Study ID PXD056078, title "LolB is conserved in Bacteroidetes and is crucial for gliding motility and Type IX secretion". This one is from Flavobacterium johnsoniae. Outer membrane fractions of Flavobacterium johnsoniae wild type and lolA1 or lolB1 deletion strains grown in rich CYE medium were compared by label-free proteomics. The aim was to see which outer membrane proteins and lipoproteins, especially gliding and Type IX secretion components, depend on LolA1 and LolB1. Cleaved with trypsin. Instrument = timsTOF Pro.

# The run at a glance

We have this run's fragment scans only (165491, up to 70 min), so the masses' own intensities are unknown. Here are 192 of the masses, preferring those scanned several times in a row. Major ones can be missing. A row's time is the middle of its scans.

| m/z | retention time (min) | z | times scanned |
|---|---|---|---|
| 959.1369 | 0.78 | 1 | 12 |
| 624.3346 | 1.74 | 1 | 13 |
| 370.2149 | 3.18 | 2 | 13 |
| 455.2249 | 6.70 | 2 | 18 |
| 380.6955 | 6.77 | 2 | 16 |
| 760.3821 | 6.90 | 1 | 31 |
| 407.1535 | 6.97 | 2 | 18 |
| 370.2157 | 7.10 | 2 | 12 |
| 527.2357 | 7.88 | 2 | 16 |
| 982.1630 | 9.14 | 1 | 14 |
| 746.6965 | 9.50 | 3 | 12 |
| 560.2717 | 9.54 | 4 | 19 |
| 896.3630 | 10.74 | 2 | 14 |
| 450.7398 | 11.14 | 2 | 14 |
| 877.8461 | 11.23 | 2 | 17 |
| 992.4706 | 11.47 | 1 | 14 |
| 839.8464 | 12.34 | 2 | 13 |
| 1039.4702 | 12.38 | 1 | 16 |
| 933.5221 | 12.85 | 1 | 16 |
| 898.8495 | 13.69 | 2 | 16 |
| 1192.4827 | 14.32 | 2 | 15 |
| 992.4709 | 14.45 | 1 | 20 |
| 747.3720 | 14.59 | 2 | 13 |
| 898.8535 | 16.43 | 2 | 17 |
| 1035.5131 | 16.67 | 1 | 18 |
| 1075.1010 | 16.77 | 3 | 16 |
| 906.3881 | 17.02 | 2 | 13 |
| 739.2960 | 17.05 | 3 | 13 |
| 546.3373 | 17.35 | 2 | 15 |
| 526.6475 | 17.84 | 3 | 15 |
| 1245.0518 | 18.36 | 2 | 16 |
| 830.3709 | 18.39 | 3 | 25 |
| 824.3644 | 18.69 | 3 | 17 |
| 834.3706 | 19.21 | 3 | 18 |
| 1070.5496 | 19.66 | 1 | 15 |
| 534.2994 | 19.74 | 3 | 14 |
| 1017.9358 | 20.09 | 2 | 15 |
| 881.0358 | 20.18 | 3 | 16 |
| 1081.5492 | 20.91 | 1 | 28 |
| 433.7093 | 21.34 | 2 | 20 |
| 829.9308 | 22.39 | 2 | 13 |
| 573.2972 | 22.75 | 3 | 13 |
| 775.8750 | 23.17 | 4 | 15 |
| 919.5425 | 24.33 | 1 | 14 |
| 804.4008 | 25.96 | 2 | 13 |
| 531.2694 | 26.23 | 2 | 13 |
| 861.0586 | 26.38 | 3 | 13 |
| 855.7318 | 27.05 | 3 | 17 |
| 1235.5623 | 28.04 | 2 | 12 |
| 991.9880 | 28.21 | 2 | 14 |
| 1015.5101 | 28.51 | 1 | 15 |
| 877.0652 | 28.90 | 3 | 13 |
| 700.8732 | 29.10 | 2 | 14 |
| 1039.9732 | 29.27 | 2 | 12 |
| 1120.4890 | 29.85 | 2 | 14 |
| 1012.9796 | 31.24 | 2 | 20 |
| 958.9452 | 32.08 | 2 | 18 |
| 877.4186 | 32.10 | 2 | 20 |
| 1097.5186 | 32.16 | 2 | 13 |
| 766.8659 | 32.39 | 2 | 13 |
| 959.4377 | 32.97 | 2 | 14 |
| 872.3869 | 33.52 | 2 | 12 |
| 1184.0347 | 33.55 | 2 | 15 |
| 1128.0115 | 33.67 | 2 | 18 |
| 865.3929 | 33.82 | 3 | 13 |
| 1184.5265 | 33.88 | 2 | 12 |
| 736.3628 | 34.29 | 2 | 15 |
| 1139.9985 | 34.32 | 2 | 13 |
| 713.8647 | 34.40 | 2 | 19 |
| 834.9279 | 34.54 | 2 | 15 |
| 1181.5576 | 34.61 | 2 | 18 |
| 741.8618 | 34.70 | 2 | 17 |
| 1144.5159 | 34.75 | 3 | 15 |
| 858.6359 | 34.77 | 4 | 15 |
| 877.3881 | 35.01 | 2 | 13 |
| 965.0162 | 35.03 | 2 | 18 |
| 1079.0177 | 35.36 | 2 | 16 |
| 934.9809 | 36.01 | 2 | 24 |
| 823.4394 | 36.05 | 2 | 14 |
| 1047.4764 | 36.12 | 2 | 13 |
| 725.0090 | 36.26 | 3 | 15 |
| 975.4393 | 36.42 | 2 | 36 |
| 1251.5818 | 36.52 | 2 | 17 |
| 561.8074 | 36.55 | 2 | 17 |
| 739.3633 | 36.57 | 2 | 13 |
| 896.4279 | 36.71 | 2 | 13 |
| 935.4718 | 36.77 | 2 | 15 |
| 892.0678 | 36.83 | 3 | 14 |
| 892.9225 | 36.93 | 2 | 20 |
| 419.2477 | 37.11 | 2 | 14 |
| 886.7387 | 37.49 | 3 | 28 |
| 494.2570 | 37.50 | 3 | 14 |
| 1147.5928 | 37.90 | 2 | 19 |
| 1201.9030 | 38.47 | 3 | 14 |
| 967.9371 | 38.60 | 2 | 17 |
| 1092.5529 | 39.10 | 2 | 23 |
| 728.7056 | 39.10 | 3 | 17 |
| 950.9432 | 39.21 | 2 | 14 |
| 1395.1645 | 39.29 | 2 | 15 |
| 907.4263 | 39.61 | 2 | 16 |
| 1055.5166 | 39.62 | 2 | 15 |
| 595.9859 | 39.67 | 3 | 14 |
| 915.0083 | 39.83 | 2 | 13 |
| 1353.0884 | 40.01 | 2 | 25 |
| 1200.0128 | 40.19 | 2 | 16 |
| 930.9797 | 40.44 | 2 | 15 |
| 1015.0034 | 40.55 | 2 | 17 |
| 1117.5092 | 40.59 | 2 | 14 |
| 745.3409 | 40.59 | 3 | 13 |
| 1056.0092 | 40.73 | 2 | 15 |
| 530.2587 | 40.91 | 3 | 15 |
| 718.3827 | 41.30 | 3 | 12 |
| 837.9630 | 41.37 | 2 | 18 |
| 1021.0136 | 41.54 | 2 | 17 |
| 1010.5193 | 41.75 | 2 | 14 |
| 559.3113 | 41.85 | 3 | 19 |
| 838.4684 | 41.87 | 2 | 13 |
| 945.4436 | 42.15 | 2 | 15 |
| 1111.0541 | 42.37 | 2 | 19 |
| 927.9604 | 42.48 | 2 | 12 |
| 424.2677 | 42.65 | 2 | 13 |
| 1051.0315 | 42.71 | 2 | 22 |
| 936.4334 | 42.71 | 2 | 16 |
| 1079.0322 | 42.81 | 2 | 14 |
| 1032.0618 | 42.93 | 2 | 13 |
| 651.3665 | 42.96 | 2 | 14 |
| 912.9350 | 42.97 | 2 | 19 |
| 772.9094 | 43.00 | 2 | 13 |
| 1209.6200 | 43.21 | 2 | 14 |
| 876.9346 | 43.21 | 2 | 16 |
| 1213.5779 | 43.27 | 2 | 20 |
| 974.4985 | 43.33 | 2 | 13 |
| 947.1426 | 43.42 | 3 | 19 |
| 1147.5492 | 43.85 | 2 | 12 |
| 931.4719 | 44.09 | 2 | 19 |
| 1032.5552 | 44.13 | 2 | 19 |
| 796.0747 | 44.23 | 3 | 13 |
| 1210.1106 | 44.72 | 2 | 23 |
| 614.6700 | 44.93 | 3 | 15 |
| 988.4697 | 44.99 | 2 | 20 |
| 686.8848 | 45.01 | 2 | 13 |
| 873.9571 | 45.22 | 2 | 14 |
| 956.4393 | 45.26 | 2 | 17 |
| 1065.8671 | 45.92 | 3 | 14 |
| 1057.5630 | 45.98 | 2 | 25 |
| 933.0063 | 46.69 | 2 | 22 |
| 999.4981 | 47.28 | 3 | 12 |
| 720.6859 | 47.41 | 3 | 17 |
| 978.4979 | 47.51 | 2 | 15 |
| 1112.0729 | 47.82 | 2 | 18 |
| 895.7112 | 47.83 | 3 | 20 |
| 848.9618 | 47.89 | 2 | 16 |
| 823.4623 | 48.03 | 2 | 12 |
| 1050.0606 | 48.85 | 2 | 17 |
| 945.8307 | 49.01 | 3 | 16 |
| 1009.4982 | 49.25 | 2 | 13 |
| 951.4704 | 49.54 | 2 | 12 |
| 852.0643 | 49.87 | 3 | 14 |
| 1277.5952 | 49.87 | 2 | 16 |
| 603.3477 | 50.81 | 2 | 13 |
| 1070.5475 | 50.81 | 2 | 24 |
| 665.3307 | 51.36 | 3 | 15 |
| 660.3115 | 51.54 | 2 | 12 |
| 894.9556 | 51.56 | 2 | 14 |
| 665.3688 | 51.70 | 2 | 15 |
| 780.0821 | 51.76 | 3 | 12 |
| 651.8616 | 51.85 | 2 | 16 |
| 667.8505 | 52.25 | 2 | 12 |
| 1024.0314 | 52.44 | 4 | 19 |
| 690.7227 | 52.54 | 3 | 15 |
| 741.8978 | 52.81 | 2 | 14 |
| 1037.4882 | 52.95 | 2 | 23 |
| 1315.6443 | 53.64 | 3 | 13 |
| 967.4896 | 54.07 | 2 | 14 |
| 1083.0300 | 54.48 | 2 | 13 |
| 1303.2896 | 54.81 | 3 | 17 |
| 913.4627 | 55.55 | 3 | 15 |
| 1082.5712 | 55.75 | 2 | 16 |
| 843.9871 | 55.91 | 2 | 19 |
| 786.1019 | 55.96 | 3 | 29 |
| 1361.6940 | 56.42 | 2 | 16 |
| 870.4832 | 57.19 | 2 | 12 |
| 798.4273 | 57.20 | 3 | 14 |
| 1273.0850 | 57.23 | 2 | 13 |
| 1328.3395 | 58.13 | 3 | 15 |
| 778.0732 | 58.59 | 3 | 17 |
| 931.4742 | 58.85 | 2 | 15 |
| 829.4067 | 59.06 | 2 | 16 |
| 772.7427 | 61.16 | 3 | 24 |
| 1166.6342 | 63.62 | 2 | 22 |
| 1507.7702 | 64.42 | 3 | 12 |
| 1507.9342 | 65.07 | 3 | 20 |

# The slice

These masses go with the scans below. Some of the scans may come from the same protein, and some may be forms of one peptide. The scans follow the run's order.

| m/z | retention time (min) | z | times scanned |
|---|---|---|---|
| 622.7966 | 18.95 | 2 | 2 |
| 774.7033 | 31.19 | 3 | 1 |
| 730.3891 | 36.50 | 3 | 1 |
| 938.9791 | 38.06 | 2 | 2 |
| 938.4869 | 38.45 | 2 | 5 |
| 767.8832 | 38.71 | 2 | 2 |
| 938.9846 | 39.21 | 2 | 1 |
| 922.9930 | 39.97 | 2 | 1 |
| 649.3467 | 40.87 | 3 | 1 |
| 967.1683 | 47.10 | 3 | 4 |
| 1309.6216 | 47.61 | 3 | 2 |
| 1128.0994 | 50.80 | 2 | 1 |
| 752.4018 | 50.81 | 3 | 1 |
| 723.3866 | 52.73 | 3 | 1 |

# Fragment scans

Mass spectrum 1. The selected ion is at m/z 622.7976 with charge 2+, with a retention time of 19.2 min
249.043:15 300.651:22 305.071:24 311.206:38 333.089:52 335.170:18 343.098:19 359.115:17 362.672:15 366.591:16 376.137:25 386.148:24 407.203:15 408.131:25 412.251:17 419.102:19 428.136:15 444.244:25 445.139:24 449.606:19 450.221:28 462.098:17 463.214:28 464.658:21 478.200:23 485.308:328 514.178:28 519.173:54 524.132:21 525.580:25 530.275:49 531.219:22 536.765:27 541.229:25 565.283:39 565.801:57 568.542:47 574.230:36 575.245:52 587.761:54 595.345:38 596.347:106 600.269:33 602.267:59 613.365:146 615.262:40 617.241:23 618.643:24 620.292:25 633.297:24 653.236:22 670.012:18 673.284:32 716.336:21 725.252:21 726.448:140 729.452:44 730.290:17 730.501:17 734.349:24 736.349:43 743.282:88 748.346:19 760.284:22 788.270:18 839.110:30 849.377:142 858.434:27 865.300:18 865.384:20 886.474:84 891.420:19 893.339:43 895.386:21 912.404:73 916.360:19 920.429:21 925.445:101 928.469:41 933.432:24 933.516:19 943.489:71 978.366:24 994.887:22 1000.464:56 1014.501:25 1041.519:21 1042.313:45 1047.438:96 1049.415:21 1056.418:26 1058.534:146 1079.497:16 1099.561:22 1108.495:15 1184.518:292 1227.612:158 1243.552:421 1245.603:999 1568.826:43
Fragment assignments:
mz,ion
359.115,b4
485.308,y5
565.283,y11^2
596.347,y6-17
613.365,y6
726.448,y7
760.284,b7
886.474,y8
943.489,y9
1041.519,y10-17
1058.534,y10
Putative IDs:
#1 DAN(+0.98)GC(+57.02)IQPAAVK: high

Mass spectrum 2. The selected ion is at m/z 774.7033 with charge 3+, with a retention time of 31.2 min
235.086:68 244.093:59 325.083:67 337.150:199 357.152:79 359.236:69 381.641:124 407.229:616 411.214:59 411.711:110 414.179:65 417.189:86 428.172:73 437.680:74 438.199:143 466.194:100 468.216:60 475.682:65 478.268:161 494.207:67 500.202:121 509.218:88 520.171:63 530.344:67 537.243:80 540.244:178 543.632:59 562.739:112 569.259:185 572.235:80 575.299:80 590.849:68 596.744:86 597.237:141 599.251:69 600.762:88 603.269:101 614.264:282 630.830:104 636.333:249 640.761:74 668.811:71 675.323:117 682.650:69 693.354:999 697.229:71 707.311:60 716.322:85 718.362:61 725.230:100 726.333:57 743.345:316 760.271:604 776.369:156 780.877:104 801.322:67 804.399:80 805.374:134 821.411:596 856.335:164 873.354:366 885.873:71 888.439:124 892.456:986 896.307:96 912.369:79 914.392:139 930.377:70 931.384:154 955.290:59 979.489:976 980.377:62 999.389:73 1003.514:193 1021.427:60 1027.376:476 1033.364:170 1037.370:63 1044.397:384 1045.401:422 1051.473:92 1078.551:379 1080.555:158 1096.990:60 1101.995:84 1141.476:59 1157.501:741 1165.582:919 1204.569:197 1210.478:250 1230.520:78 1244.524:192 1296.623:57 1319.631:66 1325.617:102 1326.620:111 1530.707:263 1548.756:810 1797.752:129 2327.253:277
Fragment assignments:
mz,ion
244.093,NE internal
357.152,b3
407.229,y3
411.214,y8^2
478.268,y4
630.830,y13-18^2
636.333,y6
693.354,y7
760.271,b6
804.399,y8-17
821.411,y8
856.335,b7-17
873.354,b7
892.456,y9
912.369,b8-18
930.377,b8
979.489,y10
1027.376,b9-17
1044.397,b9
1045.401,b9 iso1
1078.551,y11
1157.501,b10
1165.582,y12
1244.524,b11
Putative IDs:
#1 NQNC(+57.02)NELGNISVSAQGGTAPYK: high

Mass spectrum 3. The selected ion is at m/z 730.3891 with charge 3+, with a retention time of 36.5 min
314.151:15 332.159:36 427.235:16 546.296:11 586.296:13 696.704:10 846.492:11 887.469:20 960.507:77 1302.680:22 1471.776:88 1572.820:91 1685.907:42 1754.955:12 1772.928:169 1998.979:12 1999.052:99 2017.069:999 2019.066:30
Fragment assignments:
mz,ion
314.151,PFS-18 internal
332.159,PFS internal
546.296,PFSIT internal
696.704,y20^3
846.492,y7
960.507,y18^2
1471.776,y14
1572.820,y15
1685.907,y16
1772.928,y17
1999.052,y19-18
2017.069,y19
Putative IDs:
#1 TAPFSITGLSSGSHTIEIKDK: fairly high

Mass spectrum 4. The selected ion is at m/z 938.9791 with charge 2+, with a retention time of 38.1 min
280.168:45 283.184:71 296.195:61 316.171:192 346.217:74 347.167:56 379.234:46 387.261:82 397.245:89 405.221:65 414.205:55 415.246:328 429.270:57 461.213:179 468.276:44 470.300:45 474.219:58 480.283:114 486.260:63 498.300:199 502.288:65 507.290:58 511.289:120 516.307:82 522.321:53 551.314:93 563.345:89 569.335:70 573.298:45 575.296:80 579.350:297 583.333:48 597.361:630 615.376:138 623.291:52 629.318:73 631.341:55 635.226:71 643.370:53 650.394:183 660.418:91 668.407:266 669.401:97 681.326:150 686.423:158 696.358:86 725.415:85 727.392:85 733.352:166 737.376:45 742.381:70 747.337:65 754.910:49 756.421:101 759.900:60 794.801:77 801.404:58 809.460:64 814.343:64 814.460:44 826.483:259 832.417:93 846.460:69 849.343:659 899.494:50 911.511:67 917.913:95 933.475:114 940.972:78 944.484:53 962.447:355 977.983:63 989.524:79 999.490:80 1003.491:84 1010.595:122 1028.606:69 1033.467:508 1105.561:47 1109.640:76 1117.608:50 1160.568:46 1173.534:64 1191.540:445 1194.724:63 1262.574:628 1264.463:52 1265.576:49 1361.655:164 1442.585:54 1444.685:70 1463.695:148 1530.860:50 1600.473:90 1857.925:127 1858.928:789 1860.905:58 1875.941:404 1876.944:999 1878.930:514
Fragment assignments:
mz,ion
347.167,y3
397.245,b4-18
461.213,y4
498.300,b5-18
516.307,b5
597.361,b6-18
615.376,b6
623.291,y12-17^2
668.407,b7-18
681.326,y13^2
725.415,b8-18
826.483,b9-18
849.343,y7
962.447,y8
1010.595,b11-18
1028.606,b11
1033.467,y9
1173.534,y11-18
1191.540,y11
1262.574,y12
1361.655,y13
1444.685,y14-18
1876.944,prec
Putative IDs:
#1 ITTVTVAGTAIDC(+57.02)LNN(+0.98)GR: medium

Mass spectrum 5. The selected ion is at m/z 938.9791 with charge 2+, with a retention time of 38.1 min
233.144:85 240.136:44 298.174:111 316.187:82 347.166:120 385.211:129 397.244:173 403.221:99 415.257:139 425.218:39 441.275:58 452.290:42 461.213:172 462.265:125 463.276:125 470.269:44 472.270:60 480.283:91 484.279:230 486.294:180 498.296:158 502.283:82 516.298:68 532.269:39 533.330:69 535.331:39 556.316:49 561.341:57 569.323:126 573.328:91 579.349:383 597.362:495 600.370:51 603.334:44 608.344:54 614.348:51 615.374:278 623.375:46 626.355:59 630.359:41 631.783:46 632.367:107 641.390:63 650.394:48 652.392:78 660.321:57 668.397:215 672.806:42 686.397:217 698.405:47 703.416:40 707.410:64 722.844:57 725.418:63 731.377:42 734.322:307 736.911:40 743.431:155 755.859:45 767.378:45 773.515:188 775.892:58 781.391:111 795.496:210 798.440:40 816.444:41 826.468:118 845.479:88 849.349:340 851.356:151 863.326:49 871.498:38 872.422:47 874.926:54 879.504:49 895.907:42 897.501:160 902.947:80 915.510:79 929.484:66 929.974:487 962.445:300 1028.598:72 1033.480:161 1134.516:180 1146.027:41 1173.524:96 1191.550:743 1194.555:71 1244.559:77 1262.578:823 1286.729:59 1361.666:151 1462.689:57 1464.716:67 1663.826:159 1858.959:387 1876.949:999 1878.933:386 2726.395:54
Fragment assignments:
mz,ion
298.174,b3-18
316.187,b3
347.166,y3
397.244,b4-18
403.221,TTVT internal
415.257,b4
461.213,y4
498.296,b5-18
516.298,b5
597.362,b6-18
615.374,b6
631.783,y12^2
668.397,b7-18
672.806,y13-17^2
686.397,b7
722.844,y14-18^2
725.418,b8-18
734.322,y6
743.431,b8
781.391,y15^2
826.468,b9-18
849.349,y7
897.501,b10-18
915.510,b10
929.974,prec-18^2
962.445,y8
1028.598,b11
1033.480,y9
1134.516,y10
1173.524,y11-18
1191.550,y11
1244.559,y12-18
1262.578,y12
1361.666,y13
1462.689,y14
1876.949,prec
Putative IDs:
#1 ITTVTVAGTAIDC(+57.02)LNN(+0.98)GR: fairly high

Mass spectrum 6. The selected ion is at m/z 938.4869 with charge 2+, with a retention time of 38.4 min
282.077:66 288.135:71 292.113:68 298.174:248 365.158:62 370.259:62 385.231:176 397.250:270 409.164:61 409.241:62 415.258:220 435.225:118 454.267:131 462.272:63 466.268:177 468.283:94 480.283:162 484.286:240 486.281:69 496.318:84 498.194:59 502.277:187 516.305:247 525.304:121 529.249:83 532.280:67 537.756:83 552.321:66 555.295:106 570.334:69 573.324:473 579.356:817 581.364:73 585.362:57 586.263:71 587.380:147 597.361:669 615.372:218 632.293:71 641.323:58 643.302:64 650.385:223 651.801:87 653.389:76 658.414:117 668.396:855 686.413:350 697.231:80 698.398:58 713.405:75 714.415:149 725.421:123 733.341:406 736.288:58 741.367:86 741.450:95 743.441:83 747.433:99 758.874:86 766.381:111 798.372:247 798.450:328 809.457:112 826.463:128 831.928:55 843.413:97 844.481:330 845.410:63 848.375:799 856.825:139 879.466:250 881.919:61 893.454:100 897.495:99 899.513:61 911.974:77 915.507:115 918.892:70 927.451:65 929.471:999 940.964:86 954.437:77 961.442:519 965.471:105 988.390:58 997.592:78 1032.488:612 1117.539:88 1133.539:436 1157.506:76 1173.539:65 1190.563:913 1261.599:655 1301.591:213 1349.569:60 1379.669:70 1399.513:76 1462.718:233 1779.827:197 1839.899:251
Compared with scan 5, this peptide measures about 0.98 Da lighter. The peaks in common include that scan's b4, b5, b6, b7, b8 and b10. Moved by the same mass: scan 5's y6 to 733.341, y7 to 848.375, y8 to 961.442, y9 to 1032.488, y10 to 1133.539.
Fragment assignments:
mz,ion
298.174,b3-18
397.250,b4-18
415.258,b4
516.305,b5
587.380,a6
597.361,b6-18
615.372,b6
658.414,a7
668.396,b7-18
686.413,b7
725.421,b8-18
733.341,y6
743.441,b8
826.463,b9-18
844.481,b9
848.375,y7
897.495,b10-18
915.507,b10
929.471,prec-18^2
961.442,y8
1032.488,y9
1133.539,y10
1173.539,y11-17
1190.563,y11
1261.599,y12
Putative IDs:
#1 ITTVTVAGTAIDC(+57.02)LNNGR: high

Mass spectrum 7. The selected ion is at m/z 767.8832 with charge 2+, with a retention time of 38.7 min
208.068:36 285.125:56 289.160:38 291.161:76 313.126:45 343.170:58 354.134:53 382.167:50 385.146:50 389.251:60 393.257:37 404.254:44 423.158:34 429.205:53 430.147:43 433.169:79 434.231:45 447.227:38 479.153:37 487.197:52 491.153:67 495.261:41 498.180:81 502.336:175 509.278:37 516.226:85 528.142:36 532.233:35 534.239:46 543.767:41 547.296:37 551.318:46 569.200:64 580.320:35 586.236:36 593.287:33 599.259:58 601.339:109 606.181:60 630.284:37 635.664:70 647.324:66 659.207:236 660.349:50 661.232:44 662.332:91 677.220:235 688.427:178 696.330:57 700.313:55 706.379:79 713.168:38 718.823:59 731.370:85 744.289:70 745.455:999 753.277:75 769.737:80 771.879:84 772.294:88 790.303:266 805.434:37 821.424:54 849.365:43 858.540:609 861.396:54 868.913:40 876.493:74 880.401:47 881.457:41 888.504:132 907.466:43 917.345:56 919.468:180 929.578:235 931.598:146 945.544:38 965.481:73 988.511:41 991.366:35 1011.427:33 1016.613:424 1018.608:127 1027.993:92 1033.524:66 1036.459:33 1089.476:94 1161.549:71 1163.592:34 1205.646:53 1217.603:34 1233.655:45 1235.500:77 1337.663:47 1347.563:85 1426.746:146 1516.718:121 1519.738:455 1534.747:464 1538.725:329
Fragment assignments:
mz,ion
389.251,y3
502.336,y4
606.181,b6
659.207,b7-18
677.220,b7
688.427,y6
745.455,y7
772.294,b8-18
790.303,b8
858.540,y8
929.578,y9
1016.613,y10
1233.655,y12
1534.747,prec
Putative IDs:
#1 DAN(+0.98)GC(+57.02)SAIGSVLITR: fairly high

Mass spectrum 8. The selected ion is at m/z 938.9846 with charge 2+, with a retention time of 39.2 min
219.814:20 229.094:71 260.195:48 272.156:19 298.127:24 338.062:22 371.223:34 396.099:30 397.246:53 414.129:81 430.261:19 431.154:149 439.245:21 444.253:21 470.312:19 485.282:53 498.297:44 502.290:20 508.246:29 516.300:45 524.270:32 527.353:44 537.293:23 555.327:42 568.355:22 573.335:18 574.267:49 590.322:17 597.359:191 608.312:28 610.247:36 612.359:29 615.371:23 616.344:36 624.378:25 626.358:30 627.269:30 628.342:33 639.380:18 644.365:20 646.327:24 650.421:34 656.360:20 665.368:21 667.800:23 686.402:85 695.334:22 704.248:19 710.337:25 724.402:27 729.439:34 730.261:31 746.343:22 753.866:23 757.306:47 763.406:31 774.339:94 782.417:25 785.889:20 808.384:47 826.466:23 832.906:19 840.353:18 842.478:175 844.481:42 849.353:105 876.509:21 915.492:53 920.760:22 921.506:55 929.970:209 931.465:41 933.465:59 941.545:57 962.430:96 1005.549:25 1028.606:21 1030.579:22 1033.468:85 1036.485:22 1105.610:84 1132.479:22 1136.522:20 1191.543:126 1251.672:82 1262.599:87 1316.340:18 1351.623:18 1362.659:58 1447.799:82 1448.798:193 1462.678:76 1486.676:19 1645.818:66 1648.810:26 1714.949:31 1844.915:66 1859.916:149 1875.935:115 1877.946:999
The same precursor as scan 5. Shared peaks include scan 5's b7, b11, y7, y8, y9, y11, y12 and y14.
Fragment assignments:
mz,ion
397.246,b4-18
498.297,b5-18
516.300,b5
597.359,b6-18
615.371,b6
686.402,b7
826.466,b9-18
844.481,b9
849.353,y7
929.970,prec-18^2
962.430,y8
1028.606,b11
1033.468,y9
1191.543,y11
1262.599,y12
1462.678,y14
1645.818,b16
Putative IDs:
#1 ITTVTVAGTAIDC(+57.02)LNN(+0.98)GR: medium
#2 ITTVTVAGTAIDC(+57.02)LN(+0.98)NGR: very low
Same sequence; the site is what is uncertain.

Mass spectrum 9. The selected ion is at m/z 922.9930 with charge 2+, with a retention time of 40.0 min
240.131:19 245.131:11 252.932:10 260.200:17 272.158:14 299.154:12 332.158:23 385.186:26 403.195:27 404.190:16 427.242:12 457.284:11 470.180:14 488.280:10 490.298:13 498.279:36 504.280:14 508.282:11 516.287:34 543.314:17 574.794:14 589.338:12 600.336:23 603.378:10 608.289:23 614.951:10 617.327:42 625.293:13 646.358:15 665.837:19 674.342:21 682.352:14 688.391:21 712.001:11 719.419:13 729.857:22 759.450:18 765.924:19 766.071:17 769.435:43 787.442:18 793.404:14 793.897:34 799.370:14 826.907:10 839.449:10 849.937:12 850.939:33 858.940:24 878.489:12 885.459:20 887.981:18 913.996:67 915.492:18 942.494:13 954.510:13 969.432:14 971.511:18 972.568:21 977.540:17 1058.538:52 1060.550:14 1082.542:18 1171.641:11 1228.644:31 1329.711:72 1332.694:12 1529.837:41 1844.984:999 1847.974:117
Fragment assignments:
mz,ion
260.200,y2
385.186,b4-18
403.195,b4
498.279,b5-18
516.287,b5
589.338,a6
603.378,y5
617.327,b6
646.358,a7
674.342,b7
759.450,a8
769.435,b8-18
787.442,b8
793.404,b16^2
849.937,b17^2
878.489,y17-18^2
913.996,prec-18^2
954.510,y9-17
971.511,y9
1058.538,y10
1171.641,y11
1228.644,y12
1329.711,y13
1529.837,y15
1844.984,prec
Putative IDs:
#1 APFSITGLSSGSHTIEIK: high

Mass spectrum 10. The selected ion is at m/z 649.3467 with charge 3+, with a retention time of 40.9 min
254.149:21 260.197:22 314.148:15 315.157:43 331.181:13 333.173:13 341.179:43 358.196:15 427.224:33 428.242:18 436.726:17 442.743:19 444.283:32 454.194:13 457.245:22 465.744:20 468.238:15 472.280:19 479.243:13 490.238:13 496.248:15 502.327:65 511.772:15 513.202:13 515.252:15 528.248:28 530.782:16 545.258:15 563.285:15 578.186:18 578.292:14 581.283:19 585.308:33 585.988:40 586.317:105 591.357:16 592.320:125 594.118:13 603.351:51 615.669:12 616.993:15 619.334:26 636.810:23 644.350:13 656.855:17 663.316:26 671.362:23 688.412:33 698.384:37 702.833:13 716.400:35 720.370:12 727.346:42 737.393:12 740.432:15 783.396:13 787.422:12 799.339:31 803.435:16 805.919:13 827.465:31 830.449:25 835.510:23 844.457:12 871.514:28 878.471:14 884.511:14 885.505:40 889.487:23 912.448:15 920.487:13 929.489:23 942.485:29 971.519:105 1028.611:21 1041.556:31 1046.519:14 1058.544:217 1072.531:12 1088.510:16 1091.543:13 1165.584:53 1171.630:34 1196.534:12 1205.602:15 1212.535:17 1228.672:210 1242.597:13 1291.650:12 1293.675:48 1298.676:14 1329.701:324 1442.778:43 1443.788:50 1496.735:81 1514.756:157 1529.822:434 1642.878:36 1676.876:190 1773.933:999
Against scan 9, this peptide measures about 101.05 Da heavier. The peaks in common include that scan's y2, y9, y10, y11, y13 and y15.
Fragment assignments:
mz,ion
260.197,y2
442.743,y8^2
502.327,y4
586.317,y11^2
663.316,b14-18^2
740.432,y6
827.465,y7
830.449,y16-17^2
878.471,y17-18^2
971.519,y9
1058.544,y10
1171.630,y11
1228.672,y12
1329.701,y13
1442.778,y14
1443.788,y14 iso1
1529.822,y15
1676.876,y16
1773.933,y17
Putative IDs:
#1 TAPFSITGLSSGSHTIEIK: high

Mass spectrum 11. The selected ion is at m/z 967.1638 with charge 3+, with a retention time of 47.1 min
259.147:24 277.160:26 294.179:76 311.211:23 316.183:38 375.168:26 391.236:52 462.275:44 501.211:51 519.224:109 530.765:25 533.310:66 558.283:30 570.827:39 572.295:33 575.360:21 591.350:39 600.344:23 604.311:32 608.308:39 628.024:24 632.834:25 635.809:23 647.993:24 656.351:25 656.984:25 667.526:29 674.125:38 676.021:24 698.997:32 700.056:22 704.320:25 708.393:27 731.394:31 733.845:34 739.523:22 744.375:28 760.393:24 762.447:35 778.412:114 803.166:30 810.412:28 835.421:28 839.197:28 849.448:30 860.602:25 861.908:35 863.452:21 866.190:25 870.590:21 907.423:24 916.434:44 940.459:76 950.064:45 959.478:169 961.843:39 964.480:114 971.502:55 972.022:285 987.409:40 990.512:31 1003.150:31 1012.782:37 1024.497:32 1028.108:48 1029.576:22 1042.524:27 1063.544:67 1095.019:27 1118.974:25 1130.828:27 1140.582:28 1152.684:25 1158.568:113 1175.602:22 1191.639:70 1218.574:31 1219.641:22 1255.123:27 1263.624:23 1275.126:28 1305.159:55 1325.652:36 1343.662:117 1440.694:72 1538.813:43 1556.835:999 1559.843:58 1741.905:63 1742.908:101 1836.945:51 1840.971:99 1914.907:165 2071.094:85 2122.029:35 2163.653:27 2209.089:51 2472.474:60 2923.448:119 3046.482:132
Fragment assignments:
mz,ion
277.160,y2-17
294.179,y2
391.236,y3
462.275,y4
501.211,b5-18
519.224,b5
533.310,y5
760.393,y8-18
778.412,y8
849.448,y9
940.459,b9-18
964.480,y10
971.502,y20^2
1063.544,y11
1140.582,b11-18
1158.568,b11
1325.652,b13-18
1343.662,b13
1440.694,b14
1538.813,y16-18
1556.835,y16
1741.905,y18
1742.908,y18 iso1
1836.945,b18
1840.971,y19
2209.089,b22
Putative IDs:
#1 LGC(+57.02)STPQTITVGQPPVLSVDASSAAAPFK: high

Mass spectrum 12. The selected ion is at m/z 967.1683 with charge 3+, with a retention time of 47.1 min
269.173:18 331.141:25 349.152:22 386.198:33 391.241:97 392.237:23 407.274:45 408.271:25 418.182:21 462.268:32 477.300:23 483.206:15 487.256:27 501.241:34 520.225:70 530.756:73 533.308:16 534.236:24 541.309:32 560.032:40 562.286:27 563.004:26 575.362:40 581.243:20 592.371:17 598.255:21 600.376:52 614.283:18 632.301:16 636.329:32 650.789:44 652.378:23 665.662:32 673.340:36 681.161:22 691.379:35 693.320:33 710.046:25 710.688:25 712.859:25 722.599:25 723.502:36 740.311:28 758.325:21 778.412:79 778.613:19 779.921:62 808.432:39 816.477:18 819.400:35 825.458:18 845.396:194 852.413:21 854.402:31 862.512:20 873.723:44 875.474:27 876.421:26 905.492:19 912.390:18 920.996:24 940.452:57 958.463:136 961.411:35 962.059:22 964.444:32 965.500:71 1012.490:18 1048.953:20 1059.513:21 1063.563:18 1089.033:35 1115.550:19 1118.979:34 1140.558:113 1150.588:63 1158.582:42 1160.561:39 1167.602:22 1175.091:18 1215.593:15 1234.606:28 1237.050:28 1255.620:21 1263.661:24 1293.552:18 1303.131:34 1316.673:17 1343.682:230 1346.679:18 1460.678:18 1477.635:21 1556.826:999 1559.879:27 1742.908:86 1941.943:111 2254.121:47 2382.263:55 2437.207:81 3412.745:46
Same precursor as scan 11 and at about the same time. Shared peaks include that scan's b11, b13, y3, y4, y5, y8, y11 and y16.
Fragment assignments:
mz,ion
331.141,b3
391.241,y3
418.182,b4
462.268,y4
533.308,y5
598.255,b6-18
691.379,y7
778.412,y8
845.396,b8
920.996,y19^2
940.452,b9-18
958.463,b9
1059.513,b10
1063.563,y11
1140.558,b11-18
1150.588,y12
1158.582,b11
1215.593,b12
1263.661,y13
1343.682,b13
1556.826,y16
Putative IDs:
#1 LGC(+57.02)STPQTITVGQPPVLSVDASSAAAPFK: high

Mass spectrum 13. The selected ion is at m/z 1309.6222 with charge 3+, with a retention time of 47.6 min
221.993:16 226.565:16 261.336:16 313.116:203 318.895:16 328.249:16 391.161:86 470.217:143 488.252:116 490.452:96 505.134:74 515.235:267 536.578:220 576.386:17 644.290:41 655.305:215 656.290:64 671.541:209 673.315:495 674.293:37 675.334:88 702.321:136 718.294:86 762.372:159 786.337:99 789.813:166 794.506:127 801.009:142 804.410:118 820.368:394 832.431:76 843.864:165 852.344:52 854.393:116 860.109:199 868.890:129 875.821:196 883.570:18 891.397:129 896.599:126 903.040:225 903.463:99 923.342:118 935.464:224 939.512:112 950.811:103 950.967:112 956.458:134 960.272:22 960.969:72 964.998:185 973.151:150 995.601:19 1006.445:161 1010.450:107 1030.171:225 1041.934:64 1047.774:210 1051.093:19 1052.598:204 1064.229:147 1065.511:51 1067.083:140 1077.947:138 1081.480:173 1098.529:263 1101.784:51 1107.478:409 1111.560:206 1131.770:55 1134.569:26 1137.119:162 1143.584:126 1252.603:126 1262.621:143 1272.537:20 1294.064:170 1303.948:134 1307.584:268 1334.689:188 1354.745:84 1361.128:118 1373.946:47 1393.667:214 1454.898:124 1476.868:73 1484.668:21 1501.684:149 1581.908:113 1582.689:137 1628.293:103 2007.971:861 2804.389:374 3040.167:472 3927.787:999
Fragment assignments:
mz,ion
313.116,b3-18
515.235,b5
655.305,b7-18
656.290,b7-17
673.315,b7
820.368,y7
891.397,y8
956.458,y18^2
1006.445,y9
1107.478,y10
1303.948,prec-17^3
1307.584,y12
Putative IDs:
#1 DNTALGTPNVNYGTQTTGLPGGDYIVTVTDANGC(+57.02)SLNR: low

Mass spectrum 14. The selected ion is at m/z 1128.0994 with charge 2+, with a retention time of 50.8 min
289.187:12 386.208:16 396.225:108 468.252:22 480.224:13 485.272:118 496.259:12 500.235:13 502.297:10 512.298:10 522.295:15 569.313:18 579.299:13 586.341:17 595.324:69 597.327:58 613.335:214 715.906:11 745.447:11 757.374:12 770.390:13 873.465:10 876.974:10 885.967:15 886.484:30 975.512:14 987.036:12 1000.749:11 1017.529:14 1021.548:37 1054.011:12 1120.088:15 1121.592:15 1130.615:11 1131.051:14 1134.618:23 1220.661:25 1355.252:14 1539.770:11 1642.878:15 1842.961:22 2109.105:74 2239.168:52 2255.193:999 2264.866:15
Fragment assignments:
mz,ion
396.225,b4-18
468.252,b5-17
485.272,b5
522.295,PDPIV internal
595.324,b6-18
613.335,b6
715.906,y12^2
873.465,y7
876.974,y15-18^2
885.967,y15^2
1017.529,b10-18
1021.548,y18^2
1121.592,y9
1134.618,b11
1220.661,y10
1642.878,y14
2109.105,b19
2255.193,prec
Putative IDs:
#1 NVSIAQPDPIVFTEDIQQIK: fairly high

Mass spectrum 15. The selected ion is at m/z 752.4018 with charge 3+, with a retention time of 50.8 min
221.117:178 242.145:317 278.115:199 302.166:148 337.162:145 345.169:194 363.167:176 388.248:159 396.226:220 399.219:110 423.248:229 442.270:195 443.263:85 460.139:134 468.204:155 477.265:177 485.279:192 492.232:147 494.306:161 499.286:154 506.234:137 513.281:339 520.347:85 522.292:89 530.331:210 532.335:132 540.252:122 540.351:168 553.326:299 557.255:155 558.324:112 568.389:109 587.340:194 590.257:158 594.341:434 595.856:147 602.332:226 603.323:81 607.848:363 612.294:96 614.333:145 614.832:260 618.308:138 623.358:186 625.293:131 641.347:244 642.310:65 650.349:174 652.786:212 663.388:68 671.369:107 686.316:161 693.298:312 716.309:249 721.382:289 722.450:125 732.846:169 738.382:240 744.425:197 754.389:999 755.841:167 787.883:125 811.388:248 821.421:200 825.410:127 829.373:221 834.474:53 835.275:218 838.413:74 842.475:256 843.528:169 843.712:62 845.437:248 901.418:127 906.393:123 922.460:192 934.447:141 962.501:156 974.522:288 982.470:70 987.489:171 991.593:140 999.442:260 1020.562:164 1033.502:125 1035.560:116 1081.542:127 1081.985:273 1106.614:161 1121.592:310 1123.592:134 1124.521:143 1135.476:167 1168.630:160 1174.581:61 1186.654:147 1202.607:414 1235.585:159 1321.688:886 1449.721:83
Fragment assignments:
mz,ion
388.248,y3
396.226,b4-18
485.279,b5
499.286,y4-17
744.425,y6
825.410,b8
922.460,b9
974.522,y8
1035.560,b10
1121.592,y9
Putative IDs:
#1 NVSIAQPDPIVFTEDIQQIK: fairly high

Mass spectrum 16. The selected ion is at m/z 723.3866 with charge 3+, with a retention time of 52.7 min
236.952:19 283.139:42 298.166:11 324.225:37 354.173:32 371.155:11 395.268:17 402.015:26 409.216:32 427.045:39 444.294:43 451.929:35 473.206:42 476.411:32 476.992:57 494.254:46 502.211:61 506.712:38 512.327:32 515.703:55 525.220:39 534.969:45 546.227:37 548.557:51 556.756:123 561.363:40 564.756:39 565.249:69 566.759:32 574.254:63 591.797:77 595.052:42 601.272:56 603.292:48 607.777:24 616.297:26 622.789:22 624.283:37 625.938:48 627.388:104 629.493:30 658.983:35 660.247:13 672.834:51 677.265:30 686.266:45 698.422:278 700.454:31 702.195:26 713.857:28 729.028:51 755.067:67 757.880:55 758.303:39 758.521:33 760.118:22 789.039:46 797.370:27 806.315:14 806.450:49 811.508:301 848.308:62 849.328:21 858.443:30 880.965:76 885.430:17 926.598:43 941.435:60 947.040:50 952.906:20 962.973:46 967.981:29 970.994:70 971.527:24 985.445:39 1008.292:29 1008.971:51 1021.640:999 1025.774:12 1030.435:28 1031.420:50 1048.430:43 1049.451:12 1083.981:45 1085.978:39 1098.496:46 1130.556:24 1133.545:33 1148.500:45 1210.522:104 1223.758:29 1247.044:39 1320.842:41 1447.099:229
Fragment assignments:
mz,ion
395.268,PILA internal
512.327,y4-18
565.249,b11-18^2
574.254,b11^2
622.789,b12^2
627.388,y5
698.422,y6
811.508,y7
848.308,b8
1021.640,y9
1030.435,b10-18
1031.420,b10-17
1048.430,b10
1320.842,y12
Putative IDs:
#1 DKN(+0.98)GC(+57.02)GNTVTVPILAPLELR: low
#2 DKNGC(+57.02)GN(+0.98)TVTVPILAPLELR: very low
Same sequence; the site is what is uncertain.

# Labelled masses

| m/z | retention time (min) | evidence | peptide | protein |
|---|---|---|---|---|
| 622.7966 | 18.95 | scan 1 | DAN(+0.98)GC(+57.02)IQPAAVK | sprB |
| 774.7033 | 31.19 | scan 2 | NQNC(+57.02)NELGNISVSAQGGTAPYK | sprB |
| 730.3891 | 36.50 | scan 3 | TAPFSITGLSSGSHTIEIKDK | sprB |
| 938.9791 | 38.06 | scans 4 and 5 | ITTVTVAGTAIDC(+57.02)LNN(+0.98)GR | sprB |
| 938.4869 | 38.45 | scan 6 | ITTVTVAGTAIDC(+57.02)LNNGR | sprB |
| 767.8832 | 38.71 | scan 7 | DAN(+0.98)GC(+57.02)SAIGSVLITR | sprB |
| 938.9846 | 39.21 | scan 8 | ITTVTVAGTAIDC(+57.02)LNN(+0.98)GR (uncertain) | sprB, if the peptide is right |
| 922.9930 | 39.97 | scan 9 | APFSITGLSSGSHTIEIK | sprB |
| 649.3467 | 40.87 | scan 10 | TAPFSITGLSSGSHTIEIK | sprB |
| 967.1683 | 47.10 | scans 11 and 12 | LGC(+57.02)STPQTITVGQPPVLSVDASSAAAPFK | sprB |
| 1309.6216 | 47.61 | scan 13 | DNTALGTPNVNYGTQTTGLPGGDYIVTVTDANGC(+57.02)SLNR (uncertain) | sprB, if the peptide is right |
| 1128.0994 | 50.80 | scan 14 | NVSIAQPDPIVFTEDIQQIK | sprB |
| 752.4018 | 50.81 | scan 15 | NVSIAQPDPIVFTEDIQQIK | sprB |
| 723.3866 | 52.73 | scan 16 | DKN(+0.98)GC(+57.02)GNTVTVPILAPLELR (uncertain) | sprB, if the peptide is right |

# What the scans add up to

- Scans 1, 2, 3, 5, 6, 7, 9, 10, 11, 12, 14 and 15: 9 peptides of SprB (sprB, A1E5U5). These scans cover residues 3040-3059, 3376-3397, 3433-3444, 3496-3516, 3687-3715, 3770-3784 and 3788-3805 of its 6497 residues. Scans 4, 8, 13 and 16 may belong here too.